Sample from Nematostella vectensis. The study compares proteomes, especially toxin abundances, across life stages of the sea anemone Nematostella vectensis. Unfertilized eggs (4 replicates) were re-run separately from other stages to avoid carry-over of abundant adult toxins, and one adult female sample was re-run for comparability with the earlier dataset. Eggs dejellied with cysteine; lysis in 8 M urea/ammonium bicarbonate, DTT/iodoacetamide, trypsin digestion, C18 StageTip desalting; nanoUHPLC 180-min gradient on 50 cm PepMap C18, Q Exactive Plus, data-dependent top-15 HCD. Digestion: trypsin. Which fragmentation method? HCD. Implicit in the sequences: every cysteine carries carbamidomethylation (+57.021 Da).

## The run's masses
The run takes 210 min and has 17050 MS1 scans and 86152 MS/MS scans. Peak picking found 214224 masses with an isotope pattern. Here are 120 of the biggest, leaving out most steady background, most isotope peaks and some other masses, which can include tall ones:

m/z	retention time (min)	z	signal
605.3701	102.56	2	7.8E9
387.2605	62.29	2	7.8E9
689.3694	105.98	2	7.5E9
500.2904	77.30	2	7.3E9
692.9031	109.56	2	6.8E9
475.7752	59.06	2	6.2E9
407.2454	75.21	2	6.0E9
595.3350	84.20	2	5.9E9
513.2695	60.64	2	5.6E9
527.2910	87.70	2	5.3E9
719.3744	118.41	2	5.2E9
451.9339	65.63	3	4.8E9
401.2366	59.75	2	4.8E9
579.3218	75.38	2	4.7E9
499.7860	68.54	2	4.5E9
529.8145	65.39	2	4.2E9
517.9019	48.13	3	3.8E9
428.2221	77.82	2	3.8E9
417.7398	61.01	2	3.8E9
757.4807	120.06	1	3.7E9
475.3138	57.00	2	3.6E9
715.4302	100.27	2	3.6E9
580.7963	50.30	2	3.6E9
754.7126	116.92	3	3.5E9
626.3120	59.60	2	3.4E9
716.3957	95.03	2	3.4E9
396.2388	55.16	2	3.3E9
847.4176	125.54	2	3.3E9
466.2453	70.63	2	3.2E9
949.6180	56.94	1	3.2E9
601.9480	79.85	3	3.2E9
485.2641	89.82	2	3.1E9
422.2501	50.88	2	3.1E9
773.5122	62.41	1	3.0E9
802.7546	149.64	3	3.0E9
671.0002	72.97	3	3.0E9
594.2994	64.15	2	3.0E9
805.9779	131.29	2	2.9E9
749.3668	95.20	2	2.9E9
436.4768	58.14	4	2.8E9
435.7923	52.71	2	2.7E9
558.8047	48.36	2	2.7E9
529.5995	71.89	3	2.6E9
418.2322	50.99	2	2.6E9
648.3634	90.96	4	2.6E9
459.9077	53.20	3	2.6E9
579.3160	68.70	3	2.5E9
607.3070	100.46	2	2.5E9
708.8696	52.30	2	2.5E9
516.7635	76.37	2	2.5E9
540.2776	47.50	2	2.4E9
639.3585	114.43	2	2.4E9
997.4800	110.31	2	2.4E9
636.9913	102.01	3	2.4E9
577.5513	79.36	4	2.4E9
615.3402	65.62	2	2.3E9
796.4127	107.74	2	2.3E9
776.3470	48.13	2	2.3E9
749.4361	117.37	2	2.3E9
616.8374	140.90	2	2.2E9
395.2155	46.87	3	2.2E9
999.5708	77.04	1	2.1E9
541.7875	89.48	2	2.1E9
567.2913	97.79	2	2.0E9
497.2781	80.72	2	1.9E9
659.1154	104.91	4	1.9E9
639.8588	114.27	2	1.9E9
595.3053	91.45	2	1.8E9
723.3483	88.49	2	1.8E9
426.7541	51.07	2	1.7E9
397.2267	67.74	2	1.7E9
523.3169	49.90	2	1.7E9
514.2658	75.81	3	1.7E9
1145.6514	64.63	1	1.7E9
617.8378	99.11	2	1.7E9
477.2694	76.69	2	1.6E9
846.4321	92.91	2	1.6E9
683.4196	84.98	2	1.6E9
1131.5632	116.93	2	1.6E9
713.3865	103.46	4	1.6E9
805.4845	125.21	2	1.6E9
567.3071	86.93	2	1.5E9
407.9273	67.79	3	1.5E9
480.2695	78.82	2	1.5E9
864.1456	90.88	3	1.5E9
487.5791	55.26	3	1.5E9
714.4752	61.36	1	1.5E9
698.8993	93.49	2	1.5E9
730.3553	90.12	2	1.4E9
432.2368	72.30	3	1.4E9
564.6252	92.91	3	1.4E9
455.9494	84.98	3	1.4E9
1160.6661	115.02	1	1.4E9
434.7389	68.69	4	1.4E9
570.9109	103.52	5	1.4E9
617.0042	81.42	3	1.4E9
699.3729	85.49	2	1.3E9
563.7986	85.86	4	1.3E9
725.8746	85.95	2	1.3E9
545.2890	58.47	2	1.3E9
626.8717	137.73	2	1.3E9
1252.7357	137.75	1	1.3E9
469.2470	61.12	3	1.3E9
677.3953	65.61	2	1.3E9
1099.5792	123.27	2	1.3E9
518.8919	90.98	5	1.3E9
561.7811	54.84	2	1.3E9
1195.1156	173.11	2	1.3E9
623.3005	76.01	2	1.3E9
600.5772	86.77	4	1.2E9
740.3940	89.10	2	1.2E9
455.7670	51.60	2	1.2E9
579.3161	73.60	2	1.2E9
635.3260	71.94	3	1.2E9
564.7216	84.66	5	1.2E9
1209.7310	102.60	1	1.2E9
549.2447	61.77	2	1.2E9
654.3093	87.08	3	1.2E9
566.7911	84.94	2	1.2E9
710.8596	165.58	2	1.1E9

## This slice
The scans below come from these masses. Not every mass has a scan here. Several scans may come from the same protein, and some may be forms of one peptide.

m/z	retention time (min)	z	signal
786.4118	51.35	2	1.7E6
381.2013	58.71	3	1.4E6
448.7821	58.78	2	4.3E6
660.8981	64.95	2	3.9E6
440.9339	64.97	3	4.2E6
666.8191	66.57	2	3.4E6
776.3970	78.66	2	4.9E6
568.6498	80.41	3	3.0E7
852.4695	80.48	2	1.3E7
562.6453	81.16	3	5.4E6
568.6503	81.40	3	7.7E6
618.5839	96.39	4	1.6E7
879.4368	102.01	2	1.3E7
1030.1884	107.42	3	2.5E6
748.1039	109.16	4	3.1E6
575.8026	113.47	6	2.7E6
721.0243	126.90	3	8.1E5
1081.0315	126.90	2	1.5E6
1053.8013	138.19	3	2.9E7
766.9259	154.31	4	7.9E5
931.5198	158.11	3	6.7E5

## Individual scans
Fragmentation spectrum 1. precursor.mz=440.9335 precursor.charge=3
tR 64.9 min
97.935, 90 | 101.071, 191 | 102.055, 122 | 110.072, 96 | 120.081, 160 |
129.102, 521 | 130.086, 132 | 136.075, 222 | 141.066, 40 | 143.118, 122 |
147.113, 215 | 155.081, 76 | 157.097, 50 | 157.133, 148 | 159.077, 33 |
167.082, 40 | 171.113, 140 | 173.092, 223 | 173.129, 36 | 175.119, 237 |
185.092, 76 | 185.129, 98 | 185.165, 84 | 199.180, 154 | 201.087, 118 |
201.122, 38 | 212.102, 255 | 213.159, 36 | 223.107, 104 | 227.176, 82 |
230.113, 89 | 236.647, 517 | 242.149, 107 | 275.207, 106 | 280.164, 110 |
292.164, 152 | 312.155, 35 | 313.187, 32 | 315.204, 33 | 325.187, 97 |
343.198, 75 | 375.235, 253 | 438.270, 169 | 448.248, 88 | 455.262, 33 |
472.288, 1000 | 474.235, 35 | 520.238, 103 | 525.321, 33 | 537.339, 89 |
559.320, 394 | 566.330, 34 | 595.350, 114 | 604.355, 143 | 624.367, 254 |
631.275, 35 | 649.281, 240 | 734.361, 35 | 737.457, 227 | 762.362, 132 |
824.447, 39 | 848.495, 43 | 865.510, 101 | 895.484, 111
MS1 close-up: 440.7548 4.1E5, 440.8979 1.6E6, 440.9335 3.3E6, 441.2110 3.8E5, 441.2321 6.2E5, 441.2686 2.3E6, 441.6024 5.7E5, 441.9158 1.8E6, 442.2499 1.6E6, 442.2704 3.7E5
What each peak is: y1 147.113, y2 275.207, y3 438.270, y4 537.339, y5 624.367, y6 737.457, y7 865.510, y9²⁺ 525.321, y11²⁺ 604.355, b2 171.113, b4 343.198, y1-H2O 129.102, y1-NH3 130.086, y7-NH3 848.495, y11-H2O²⁺ 595.350, b4-H2O 325.187, b6-H2O 566.330, a2 143.118, a4 315.204, int GTA-H2O 212.102, int GTA 230.113, int ALQ 313.187, imm Q 101.071, imm Y 136.075
Interpretation: IGTALQLSVYKK (prob. 99%)

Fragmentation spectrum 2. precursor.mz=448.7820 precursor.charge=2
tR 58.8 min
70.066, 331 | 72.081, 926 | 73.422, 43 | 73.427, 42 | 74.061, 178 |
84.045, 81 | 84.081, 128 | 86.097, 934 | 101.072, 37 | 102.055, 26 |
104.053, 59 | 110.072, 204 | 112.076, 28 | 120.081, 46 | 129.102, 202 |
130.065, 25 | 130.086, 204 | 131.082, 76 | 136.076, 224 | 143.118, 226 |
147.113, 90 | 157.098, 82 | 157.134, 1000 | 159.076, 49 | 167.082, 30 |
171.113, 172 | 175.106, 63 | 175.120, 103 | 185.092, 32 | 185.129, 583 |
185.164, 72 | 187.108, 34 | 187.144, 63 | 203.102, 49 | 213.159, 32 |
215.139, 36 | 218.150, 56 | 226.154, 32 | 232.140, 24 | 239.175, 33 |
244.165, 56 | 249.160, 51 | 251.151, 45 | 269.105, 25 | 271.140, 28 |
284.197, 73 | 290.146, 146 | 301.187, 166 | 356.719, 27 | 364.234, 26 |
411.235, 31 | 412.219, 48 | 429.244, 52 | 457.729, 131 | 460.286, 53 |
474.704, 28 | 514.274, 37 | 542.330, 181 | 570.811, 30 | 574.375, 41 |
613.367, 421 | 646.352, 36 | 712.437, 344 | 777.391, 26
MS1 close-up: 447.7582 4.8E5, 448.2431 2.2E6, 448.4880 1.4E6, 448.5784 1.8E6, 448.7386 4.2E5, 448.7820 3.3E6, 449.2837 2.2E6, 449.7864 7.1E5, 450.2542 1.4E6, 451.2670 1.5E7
What each peak is: y1 147.113, y2 244.165, y3 301.187, y4 429.244, y5 542.330, y6 613.367, y7 712.437, y7²⁺ 356.719, b2 185.129, b3 284.197, y1-H2O 129.102, y1-NH3 130.086, y2-H2O 226.154, y4-H2O 411.235, y4-NH3 412.219, a2 157.134, int VA-CO 143.118, int VA 171.113, int LV-CO 185.164, int LV 213.159, imm P 70.066, imm V 72.081, imm Q-NH3 84.045, imm K-NH3 84.081, imm L/I 86.097, imm Q 101.072
Interpretation: ALVALQGPK (prob. 99%)

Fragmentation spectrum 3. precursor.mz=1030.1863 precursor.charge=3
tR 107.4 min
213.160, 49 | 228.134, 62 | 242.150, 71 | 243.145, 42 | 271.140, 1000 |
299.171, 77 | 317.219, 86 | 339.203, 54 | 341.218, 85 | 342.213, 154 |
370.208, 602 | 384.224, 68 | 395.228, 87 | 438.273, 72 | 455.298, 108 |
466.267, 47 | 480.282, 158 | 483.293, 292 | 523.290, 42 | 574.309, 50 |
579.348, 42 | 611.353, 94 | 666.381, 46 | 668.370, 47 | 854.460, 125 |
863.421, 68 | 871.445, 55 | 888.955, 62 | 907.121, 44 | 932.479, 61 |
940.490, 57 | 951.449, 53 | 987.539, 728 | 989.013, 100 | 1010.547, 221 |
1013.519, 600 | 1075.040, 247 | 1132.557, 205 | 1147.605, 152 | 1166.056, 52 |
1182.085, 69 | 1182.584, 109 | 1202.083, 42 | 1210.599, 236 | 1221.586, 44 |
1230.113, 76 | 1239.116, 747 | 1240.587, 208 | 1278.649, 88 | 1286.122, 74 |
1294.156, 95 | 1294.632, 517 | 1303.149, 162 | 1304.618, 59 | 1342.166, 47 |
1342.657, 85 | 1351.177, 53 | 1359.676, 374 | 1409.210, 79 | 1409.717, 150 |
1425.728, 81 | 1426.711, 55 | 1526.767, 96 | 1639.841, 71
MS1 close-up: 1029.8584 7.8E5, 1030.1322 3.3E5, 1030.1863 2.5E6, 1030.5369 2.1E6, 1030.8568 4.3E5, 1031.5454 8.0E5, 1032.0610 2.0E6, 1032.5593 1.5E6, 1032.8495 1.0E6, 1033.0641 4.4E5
What each peak is: y3 317.219, y4 480.282, y5 579.348, y6 666.381, y7²⁺ 384.224, y8 854.460, y10 1010.547, y11 1147.605, y11²⁺ 574.309, y12 1278.649, y13 1425.728, y14 1526.767, y15 1639.841, y16²⁺ 888.955, y17²⁺ 932.479, y18²⁺ 989.013, y20²⁺ 1075.040, y21²⁺ 1132.557, y22²⁺ 1182.085, y23²⁺ 1210.599, y24²⁺ 1239.116, y25²⁺ 1303.149, y26²⁺ 1359.676, y27²⁺ 1409.210, b3 271.140, b4 370.208, b5 483.293, b6 611.353, b7 668.370, y23-NH3²⁺ 1202.083, y24-H2O²⁺ 1230.113, y26-NH3²⁺ 1351.177, b5-NH3 466.267, b14-NH3 1294.632, a3 243.145, a4 342.213, a5 455.298, int VL 213.160, int QV 228.134, int LQ 242.150, int AQV 299.171, int QVL 341.218, y22²⁺ iso1 1182.584, y27²⁺ iso1 1409.717
Interpretation: AAQVLQGGVDGDLSHLTFMHGVSTSVYGLK at M+1 (prob. 99%)

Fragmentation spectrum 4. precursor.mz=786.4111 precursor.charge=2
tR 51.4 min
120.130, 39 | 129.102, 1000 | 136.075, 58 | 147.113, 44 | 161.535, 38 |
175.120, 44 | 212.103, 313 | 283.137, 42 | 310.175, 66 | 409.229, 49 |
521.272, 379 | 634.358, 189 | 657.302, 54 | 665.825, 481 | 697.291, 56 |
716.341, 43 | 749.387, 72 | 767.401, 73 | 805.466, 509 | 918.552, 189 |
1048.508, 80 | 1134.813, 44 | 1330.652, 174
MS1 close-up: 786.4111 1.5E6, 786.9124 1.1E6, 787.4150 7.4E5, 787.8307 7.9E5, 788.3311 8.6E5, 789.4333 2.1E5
What each peak is: y1 147.113, y2 310.175, y4 521.272, y5 634.358, y6 749.387, y10 1048.508, y13 1330.652, y13²⁺ 665.825, y1-H2O 129.102, y13-NH3²⁺ 657.302, imm Y 136.075
Interpretation: IKPNAGNGADLPNYK (prob. 99%)

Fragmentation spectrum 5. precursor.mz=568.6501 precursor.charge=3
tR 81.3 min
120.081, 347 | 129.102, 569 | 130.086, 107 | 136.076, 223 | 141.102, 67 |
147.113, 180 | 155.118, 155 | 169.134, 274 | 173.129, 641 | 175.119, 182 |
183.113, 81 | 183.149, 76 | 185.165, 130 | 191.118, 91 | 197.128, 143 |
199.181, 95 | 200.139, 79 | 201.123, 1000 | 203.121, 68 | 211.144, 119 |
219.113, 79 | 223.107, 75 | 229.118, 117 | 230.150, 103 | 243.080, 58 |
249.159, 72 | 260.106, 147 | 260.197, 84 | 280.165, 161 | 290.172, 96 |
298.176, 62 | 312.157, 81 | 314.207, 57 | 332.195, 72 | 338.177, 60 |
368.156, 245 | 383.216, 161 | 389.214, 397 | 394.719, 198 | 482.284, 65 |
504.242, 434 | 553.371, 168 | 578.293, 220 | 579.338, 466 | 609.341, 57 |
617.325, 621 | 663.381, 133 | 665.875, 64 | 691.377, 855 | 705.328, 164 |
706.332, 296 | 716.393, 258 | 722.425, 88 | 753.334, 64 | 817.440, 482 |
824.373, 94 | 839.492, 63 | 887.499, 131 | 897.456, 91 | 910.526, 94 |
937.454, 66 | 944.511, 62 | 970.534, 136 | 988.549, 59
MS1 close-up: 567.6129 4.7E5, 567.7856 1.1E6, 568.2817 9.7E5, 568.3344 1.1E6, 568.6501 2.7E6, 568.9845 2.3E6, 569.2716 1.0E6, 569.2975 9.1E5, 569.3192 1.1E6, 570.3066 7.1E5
What each peak is: y1 147.113, y3 332.195, y4 389.214, y5 504.242, y6 617.325, y7 716.393, y8 817.440, b3 368.156, b5 578.293, b6 691.377, b7²⁺ 394.719, b8 887.499, b9 988.549, y1-H2O 129.102, y1-NH3 130.086, b9-H2O 970.534, a6 663.381, int PVT-H2O 280.165, int PVT 298.176, int TVI 314.207
Interpretation: TEHPLLPVTVIN(+0.98)GGQK (prob. 99%)

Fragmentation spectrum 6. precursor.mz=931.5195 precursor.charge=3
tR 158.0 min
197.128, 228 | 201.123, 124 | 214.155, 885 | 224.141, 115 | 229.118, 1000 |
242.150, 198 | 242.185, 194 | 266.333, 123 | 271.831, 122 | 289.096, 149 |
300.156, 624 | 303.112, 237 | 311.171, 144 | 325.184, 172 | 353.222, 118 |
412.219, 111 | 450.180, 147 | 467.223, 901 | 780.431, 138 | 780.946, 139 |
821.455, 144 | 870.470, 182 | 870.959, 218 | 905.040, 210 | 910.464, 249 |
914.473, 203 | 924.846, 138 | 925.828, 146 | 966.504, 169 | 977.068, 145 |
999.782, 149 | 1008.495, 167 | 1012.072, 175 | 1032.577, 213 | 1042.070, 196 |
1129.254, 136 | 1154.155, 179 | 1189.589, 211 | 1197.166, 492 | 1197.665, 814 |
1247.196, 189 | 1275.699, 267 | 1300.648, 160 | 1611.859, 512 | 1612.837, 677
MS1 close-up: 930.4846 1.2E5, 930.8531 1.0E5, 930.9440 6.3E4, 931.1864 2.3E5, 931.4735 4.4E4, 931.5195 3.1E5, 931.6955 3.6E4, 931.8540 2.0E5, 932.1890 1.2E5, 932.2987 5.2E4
What each peak is: y19²⁺ 1012.072, y22²⁺ 1154.155, y23²⁺ 1197.665, y24²⁺ 1247.196, b2 229.118, b3 300.156, y4-H2O 412.219, b10-H2O 966.504, a2 201.123
Interpretation: LDAVSGNLDVALEILEDKALVALQ(+0.98)GPK (prob. 40%); LDAVSGNLDVALEILEDKALVALQGPK at M+1 (prob. 5%)

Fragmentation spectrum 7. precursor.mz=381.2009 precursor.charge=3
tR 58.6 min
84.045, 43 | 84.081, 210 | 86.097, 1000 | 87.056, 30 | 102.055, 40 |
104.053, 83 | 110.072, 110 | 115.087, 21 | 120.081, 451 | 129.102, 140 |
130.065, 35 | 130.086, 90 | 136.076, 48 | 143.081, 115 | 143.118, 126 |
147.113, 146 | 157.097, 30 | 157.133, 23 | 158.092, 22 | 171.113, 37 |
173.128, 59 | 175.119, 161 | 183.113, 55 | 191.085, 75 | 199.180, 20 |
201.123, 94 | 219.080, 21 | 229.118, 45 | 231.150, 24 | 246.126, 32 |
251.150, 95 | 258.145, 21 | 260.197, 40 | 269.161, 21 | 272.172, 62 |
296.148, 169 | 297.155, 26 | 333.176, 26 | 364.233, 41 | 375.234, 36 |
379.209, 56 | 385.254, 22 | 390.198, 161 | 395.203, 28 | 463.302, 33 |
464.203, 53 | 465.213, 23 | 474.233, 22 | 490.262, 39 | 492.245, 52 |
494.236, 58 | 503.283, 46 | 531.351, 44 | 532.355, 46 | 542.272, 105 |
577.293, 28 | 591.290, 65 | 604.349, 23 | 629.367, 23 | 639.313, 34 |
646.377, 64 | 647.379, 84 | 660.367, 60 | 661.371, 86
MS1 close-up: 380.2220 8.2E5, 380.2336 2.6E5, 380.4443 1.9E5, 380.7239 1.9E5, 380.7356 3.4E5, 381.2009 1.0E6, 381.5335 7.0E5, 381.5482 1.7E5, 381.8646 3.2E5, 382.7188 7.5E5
What each peak is: y1 147.113, y3 333.176, y4 390.198, y5 503.283, b4 492.245, b5 639.313, y1-H2O 129.102, y1-NH3 130.086, y2-H2O 258.145, b4-H2O 474.233, imm E-H2O 84.045, imm K-NH3 84.081, imm L/I 86.097, imm E 102.055, imm F 120.081
Interpretation: KTDFFLGGEK (prob. 99%)

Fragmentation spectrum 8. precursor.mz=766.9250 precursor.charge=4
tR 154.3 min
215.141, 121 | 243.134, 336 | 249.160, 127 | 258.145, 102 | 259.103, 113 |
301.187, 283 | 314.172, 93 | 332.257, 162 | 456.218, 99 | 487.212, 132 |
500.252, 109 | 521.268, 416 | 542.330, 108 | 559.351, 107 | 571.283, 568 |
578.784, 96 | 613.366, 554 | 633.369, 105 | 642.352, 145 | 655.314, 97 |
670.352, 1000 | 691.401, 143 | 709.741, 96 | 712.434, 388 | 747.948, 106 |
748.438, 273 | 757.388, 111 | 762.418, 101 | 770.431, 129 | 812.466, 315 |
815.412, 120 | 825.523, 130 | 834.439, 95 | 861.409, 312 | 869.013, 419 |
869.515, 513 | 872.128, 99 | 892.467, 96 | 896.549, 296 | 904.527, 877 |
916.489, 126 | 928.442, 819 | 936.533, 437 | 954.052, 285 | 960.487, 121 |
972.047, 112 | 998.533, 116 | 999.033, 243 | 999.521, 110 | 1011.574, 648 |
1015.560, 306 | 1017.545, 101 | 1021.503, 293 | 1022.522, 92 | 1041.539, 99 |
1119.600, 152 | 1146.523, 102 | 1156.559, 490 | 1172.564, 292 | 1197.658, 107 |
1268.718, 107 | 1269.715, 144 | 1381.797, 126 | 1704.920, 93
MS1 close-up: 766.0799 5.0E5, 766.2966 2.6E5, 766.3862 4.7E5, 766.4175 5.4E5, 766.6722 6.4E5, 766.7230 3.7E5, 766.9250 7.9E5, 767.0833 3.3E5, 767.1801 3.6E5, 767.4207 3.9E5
What each peak is: y3 301.187, y5 542.330, y6 613.366, y7 712.434, y8 825.523, y9 896.549, y12 1268.718, y13 1381.797, y13²⁺ 691.401, y14²⁺ 747.948, y15²⁺ 812.466, y16²⁺ 869.013, y17²⁺ 904.527, y18²⁺ 954.052, y19²⁺ 1011.574, b4 500.252, b5 571.283, b6 670.352, b7 757.388, b9 928.442, b10 1041.539, b10²⁺ 521.268, b11 1156.559, b11²⁺ 578.784, b21²⁺ 1119.600, b9-NH3²⁺ 456.218, b13-NH3²⁺ 655.314, a6 642.352, int LE-CO 215.141, int LE 243.134, int AVS 258.145, int SGN 259.103, int ALE 314.172, y16²⁺ iso1 869.515, y12 iso1 1269.715
Interpretation: DRLDAVSGNLDVALEILEDKALVALQGPK at M+2 (prob. 99%)

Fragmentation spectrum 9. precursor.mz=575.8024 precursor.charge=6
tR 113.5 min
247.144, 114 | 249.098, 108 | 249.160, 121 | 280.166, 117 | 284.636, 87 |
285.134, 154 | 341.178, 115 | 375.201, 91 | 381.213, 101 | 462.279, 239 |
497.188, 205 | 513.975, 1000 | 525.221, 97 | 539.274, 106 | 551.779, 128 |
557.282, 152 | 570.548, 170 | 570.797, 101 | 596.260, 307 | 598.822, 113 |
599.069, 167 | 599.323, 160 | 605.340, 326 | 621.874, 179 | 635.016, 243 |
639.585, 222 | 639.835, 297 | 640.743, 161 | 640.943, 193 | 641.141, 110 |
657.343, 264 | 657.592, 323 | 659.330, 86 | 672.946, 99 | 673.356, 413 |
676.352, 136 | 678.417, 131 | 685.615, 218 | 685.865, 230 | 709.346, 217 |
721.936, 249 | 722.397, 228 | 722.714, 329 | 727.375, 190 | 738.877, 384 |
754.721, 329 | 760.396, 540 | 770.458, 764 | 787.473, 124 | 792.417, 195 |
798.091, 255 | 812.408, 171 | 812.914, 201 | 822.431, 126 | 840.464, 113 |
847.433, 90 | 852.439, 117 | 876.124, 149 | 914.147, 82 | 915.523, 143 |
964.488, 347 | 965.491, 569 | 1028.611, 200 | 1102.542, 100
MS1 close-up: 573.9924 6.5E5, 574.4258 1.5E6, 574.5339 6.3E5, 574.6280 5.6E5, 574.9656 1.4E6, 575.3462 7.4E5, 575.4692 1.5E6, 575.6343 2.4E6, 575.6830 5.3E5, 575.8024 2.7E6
What each peak is: no assignments
Interpretation: unknown

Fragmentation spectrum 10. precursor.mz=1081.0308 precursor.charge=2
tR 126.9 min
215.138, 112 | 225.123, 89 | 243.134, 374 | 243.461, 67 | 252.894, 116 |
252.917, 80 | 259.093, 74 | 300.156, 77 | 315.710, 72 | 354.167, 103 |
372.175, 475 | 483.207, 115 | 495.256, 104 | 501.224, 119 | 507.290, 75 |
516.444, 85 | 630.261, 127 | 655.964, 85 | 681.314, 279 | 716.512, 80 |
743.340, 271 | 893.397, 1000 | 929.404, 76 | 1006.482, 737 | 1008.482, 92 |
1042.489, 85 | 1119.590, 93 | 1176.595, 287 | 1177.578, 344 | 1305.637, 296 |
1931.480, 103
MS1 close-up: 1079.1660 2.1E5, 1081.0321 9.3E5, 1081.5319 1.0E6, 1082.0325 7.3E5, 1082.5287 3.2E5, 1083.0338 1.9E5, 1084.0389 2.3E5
What each peak is: y4 495.256, y6 681.314, y8 893.397, y9 1006.482, y11 1176.595, y12 1305.637, b2 243.134, b3 372.175, b6 743.340, b9 1042.489, b2-H2O 225.123, b3-H2O 354.167, a2 215.138, int EE 259.093, int LEG 300.156
Interpretation: IEELEELEGILPDGENSFK (prob. 99%)

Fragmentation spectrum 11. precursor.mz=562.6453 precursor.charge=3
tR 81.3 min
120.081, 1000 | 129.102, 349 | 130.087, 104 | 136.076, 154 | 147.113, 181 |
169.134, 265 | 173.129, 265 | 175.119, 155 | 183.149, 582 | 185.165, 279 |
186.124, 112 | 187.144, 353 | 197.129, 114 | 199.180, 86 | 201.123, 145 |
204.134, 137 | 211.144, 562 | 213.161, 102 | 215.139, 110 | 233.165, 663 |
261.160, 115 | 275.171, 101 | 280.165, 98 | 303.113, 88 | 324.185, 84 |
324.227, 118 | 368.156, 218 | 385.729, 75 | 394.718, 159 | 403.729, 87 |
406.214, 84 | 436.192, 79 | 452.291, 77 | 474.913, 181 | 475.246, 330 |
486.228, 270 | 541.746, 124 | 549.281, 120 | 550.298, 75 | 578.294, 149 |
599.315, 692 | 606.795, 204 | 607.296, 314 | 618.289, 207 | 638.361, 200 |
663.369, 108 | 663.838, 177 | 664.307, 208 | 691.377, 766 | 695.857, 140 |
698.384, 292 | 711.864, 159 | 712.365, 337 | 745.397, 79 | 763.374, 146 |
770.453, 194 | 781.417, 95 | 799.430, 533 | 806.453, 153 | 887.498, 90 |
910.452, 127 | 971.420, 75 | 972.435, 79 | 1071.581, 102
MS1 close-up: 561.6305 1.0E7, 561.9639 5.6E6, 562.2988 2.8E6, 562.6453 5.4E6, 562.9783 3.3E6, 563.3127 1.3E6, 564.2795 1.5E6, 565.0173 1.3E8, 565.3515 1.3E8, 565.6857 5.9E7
Compared with scan 5, the neutral mass is about 18.01 Da lighter. Recurring here: scan 5's b3, b5, b6, b7²⁺, b8 and y1. Moved by the same mass: scan 5's y5 to 486.228, y6 to 599.315, y7 to 698.384, y8 to 799.430.
What each peak is: y1 147.113, y2 275.171, y5 486.228, y6 599.315, y7 698.384, y8 799.430, b3 368.156, b5 578.294, b6 691.377, b7²⁺ 394.718, b8 887.498, y1-H2O 129.102, y1-NH3 130.087, y8-H2O 781.417, a5 550.298, int PLL 324.227
Interpretation: TEHPLLPVTVIN(-17.03)GGQK (prob. 70%)

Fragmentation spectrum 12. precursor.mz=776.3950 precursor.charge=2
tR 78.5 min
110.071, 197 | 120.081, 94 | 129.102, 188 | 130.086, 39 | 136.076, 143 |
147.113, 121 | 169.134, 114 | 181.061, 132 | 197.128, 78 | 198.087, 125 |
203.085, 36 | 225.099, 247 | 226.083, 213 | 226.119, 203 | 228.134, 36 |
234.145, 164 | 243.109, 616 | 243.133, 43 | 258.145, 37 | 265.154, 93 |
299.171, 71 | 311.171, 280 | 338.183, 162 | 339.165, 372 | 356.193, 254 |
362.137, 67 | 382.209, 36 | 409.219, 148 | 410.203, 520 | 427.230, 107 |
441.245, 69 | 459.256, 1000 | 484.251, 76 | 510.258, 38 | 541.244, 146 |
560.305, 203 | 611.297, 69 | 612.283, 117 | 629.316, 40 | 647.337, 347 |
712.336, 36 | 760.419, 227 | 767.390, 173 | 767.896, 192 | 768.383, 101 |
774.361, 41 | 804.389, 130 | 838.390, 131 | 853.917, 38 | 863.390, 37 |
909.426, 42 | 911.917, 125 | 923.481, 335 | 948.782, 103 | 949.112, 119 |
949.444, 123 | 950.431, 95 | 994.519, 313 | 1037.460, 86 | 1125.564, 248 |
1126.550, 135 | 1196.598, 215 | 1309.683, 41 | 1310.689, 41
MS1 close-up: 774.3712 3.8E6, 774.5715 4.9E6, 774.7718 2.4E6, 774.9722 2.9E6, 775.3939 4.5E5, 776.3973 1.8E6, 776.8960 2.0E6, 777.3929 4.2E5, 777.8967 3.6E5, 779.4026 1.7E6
What each peak is: y1 147.113, y2 234.145, y4 459.256, y5 560.305, y6 647.337, y7 760.419, y8 923.481, y9 994.519, y10 1125.564, y11 1196.598, y12 1309.683, b2 243.109, b3 356.193, b4 427.230, y1-H2O 129.102, y1-NH3 130.086, y4-H2O 441.245, b2-H2O 225.099, b2-NH3 226.083, b3-H2O 338.183, b3-NH3 339.165, b4-H2O 409.219, b4-NH3 410.203, b5-NH3 541.244, b6-H2O 611.297, b6-NH3 612.283, b7-H2O 774.361, precursor-H2O²⁺ 767.390, int AM 203.085, int PQ 226.119, int NI 228.134, int NIA 299.171, imm Y 136.076, precursor-H2O²⁺ iso1 767.896, y12 iso1 1310.689
Interpretation: QNIAMAYISTPQSK (prob. 99%)

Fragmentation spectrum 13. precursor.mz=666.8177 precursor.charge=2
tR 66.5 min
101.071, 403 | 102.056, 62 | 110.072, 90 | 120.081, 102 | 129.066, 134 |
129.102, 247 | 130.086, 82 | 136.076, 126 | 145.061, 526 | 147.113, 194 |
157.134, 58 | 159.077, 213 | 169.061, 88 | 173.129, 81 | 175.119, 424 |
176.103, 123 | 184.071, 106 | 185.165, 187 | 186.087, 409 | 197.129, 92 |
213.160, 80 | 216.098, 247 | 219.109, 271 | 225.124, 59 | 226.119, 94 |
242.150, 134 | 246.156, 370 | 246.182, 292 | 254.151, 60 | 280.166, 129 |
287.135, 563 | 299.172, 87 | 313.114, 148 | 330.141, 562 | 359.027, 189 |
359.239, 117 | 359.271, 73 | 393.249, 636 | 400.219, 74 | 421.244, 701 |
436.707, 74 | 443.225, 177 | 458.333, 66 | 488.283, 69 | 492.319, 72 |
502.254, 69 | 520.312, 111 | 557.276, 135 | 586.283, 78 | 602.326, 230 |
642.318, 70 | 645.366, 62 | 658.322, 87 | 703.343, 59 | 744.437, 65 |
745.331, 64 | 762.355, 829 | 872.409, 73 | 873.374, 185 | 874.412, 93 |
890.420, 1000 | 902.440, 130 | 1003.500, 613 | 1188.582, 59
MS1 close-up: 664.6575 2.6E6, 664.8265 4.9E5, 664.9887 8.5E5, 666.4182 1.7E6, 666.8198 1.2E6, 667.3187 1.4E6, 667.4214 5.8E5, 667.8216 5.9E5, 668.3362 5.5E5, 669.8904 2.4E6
What each peak is: y1 175.119, y2 246.156, y3 359.239, y4 488.283, y5 602.326, y6 762.355, y7 890.420, y8 1003.500, y8²⁺ 502.254, y10 1188.582, b1 145.061, b3 330.141, b4 443.225, y6-NH3 745.331, y7-H2O 872.409, y7-H2O²⁺ 436.707, y9-H2O²⁺ 557.276, y10-NH3²⁺ 586.283, b2-H2O 184.071, b3-NH3 313.114, int GQ 186.087, int QL 242.150, int GQL 299.172, imm Q 101.071, imm E 102.056
Interpretation: (+43.01)-TGQLQCNEIAR (prob. 90%)

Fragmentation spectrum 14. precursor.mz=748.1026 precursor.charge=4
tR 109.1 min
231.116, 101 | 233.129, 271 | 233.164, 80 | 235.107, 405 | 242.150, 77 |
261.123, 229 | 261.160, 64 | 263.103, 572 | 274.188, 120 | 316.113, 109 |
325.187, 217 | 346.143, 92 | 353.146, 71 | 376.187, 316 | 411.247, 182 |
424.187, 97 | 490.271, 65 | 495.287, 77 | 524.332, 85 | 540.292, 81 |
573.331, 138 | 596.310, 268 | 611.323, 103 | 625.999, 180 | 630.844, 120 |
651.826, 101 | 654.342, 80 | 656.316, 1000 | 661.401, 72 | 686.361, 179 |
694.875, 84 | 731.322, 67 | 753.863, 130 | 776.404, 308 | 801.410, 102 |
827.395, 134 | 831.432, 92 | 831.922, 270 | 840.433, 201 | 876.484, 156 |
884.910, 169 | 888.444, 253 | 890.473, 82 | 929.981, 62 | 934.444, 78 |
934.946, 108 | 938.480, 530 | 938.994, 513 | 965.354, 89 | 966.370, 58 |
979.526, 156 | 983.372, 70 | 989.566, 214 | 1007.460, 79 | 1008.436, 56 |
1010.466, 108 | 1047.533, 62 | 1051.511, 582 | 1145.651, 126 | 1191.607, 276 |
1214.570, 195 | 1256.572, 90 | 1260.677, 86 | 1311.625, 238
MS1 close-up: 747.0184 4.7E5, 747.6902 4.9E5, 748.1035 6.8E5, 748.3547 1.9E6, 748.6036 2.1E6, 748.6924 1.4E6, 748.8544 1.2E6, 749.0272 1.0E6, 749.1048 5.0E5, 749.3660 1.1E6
What each peak is: y2 274.188, y3 411.247, y4 524.332, y7 876.484, y8 989.566, y8²⁺ 495.287, y10 1145.651, y10²⁺ 573.331, y11 1260.677, y11²⁺ 630.844, y12²⁺ 694.875, y13²⁺ 776.404, y14²⁺ 840.433, y16³⁺ 625.999, y18²⁺ 1047.533, b2 231.116, b3 346.143, b8 983.372, y12-NH3²⁺ 686.361, y14-H2O²⁺ 831.432, y14-NH3²⁺ 831.922, y16-NH3²⁺ 929.981, b8-H2O 965.354, int PVQ 325.187
Interpretation: MVDFCGWSMPVQYQDGVLQSHLHVR (prob. 99%)
Likely interfering peptide: DFLVDFGEEPDGPTLAHEVR, 3+, precursor 748.36. Ions: b2 263.103, b3 376.187, y4 540.292, y5 611.323, y9 979.526, y11 1191.607

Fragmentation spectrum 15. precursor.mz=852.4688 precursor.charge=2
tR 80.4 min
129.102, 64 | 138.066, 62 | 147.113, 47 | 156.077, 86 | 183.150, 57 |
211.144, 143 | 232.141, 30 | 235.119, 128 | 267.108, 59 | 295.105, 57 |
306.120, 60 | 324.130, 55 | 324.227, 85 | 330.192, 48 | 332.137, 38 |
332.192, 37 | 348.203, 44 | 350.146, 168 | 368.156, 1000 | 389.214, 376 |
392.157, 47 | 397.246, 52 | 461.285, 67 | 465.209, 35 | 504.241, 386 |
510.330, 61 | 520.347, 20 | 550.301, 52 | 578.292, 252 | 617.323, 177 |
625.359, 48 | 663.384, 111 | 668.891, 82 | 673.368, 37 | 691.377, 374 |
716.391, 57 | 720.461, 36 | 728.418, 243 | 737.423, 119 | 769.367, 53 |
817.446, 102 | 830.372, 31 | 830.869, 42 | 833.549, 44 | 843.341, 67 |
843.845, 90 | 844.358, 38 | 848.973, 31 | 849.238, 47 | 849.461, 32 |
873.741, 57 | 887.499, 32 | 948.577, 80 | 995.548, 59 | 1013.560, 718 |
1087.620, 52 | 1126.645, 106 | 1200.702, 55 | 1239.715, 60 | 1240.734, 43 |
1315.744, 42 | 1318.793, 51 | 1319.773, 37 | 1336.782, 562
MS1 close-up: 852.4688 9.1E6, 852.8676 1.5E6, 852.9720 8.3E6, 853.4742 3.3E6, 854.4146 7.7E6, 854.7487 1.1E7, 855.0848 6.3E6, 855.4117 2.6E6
Same neutral mass as scan 5, at another charge. The peaks in common include scan 5's b8, y1, y3, y4, y5, y6, y7 and y8.
What each peak is: y1 147.113, y3 332.192, y4 389.214, y5 504.241, y6 617.323, y7 716.391, y8 817.446, y10 1013.560, y11 1126.645, y13 1336.782, y13²⁺ 668.891, y14²⁺ 737.423, b3 368.156, b4 465.209, b5 578.292, b6 691.377, b8 887.499, b10 1087.620, b11 1200.702, y1-H2O 129.102, y10-H2O 995.548, y14-H2O²⁺ 728.418, b3-H2O 350.146, b6-H2O 673.368, a5 550.301, a6 663.384, int PL-CO 183.150, int PL 211.144, int HP 235.119, int EH 267.108, int PLL 324.227, int HPL 348.203, int PVTV 397.246, int HPLL 461.285, int PVTVI 510.330, int PLLPV 520.347, int PVTVIN(+0.98) 625.359
Interpretation: TEHPLLPVTVIN(+0.98)GGQK (prob. 99%)

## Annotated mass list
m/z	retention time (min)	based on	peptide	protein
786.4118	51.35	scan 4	IKPNAGNGADLPNYK	Nuclear migration protein nudC (A7RPB6)
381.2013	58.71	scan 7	KTDFFLGGEK	Nuclear migration protein nudC (A7RPB6)
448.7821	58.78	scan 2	ALVALQGPK	Aminomethyltransferase (A7SY95)
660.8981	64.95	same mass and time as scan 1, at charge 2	IGTALQLSVYKK	Aminomethyltransferase (A7SY95)
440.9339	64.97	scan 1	IGTALQLSVYKK	Aminomethyltransferase (A7SY95)
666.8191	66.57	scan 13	(+43.01)-TGQLQCNEIAR	Gelsolin-like domain-containing protein (A7S7K4)
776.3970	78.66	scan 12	QNIAMAYISTPQSK	Aminomethyltransferase (A7SY95)
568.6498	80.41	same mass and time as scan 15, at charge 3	TEHPLLPVTVIN(+0.98)GGQK	Gelsolin-like domain-containing protein (A7S7K4)
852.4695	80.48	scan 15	TEHPLLPVTVIN(+0.98)GGQK	Gelsolin-like domain-containing protein (A7S7K4)
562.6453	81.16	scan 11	TEHPLLPVTVIN(-17.03)GGQK (uncertain)	Gelsolin-like domain-containing protein (A7S7K4), if the peptide is right
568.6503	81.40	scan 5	TEHPLLPVTVIN(+0.98)GGQK	Gelsolin-like domain-containing protein (A7S7K4)
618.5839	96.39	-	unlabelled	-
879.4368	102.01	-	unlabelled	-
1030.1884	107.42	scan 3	AAQVLQGGVDGDLSHLTFMHGVSTSVYGLK at M+1	Aminomethyltransferase (A7SY95)
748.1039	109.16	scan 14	MVDFCGWSMPVQYQDGVLQSHLHVR	Aminomethyltransferase (A7SY95)
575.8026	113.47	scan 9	unlabelled	-
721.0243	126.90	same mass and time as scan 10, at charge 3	IEELEELEGILPDGENSFK	Gelsolin-like domain-containing protein (A7S7K4)
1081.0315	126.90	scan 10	IEELEELEGILPDGENSFK	Gelsolin-like domain-containing protein (A7S7K4)
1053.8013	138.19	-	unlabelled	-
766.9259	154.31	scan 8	DRLDAVSGNLDVALEILEDKALVALQGPK at M+2	Aminomethyltransferase (A7SY95)
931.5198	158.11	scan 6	LDAVSGNLDVALEILEDKALVALQ(+0.98)GPK (only a guess)	Aminomethyltransferase (A7SY95), if the peptide is right

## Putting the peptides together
- Scans 1, 2, 3, 8, 12 and 14: 6 peptides of Aminomethyltransferase (NEMVEDRAFT_v1g137645, A7SY95). These scans cover residues 17-41, 125-183 and 327-352 of its 373 residues. Scan 6 may belong here too.
- Scans 4 and 7: 2 peptides of Nuclear migration protein nudC (NEMVEDRAFT_v1g161193, A7RPB6). These scans cover residues 37-46 and 144-158 of its 315 residues.
- Scans 5, 10, 13 and 15: 3 peptides of Gelsolin-like domain-containing protein (NEMVEDRAFT_v1g243391, A7S7K4). These scans cover residues 246-264, 283-293 and 343-358 of its 366 residues. Scan 11 may belong here too.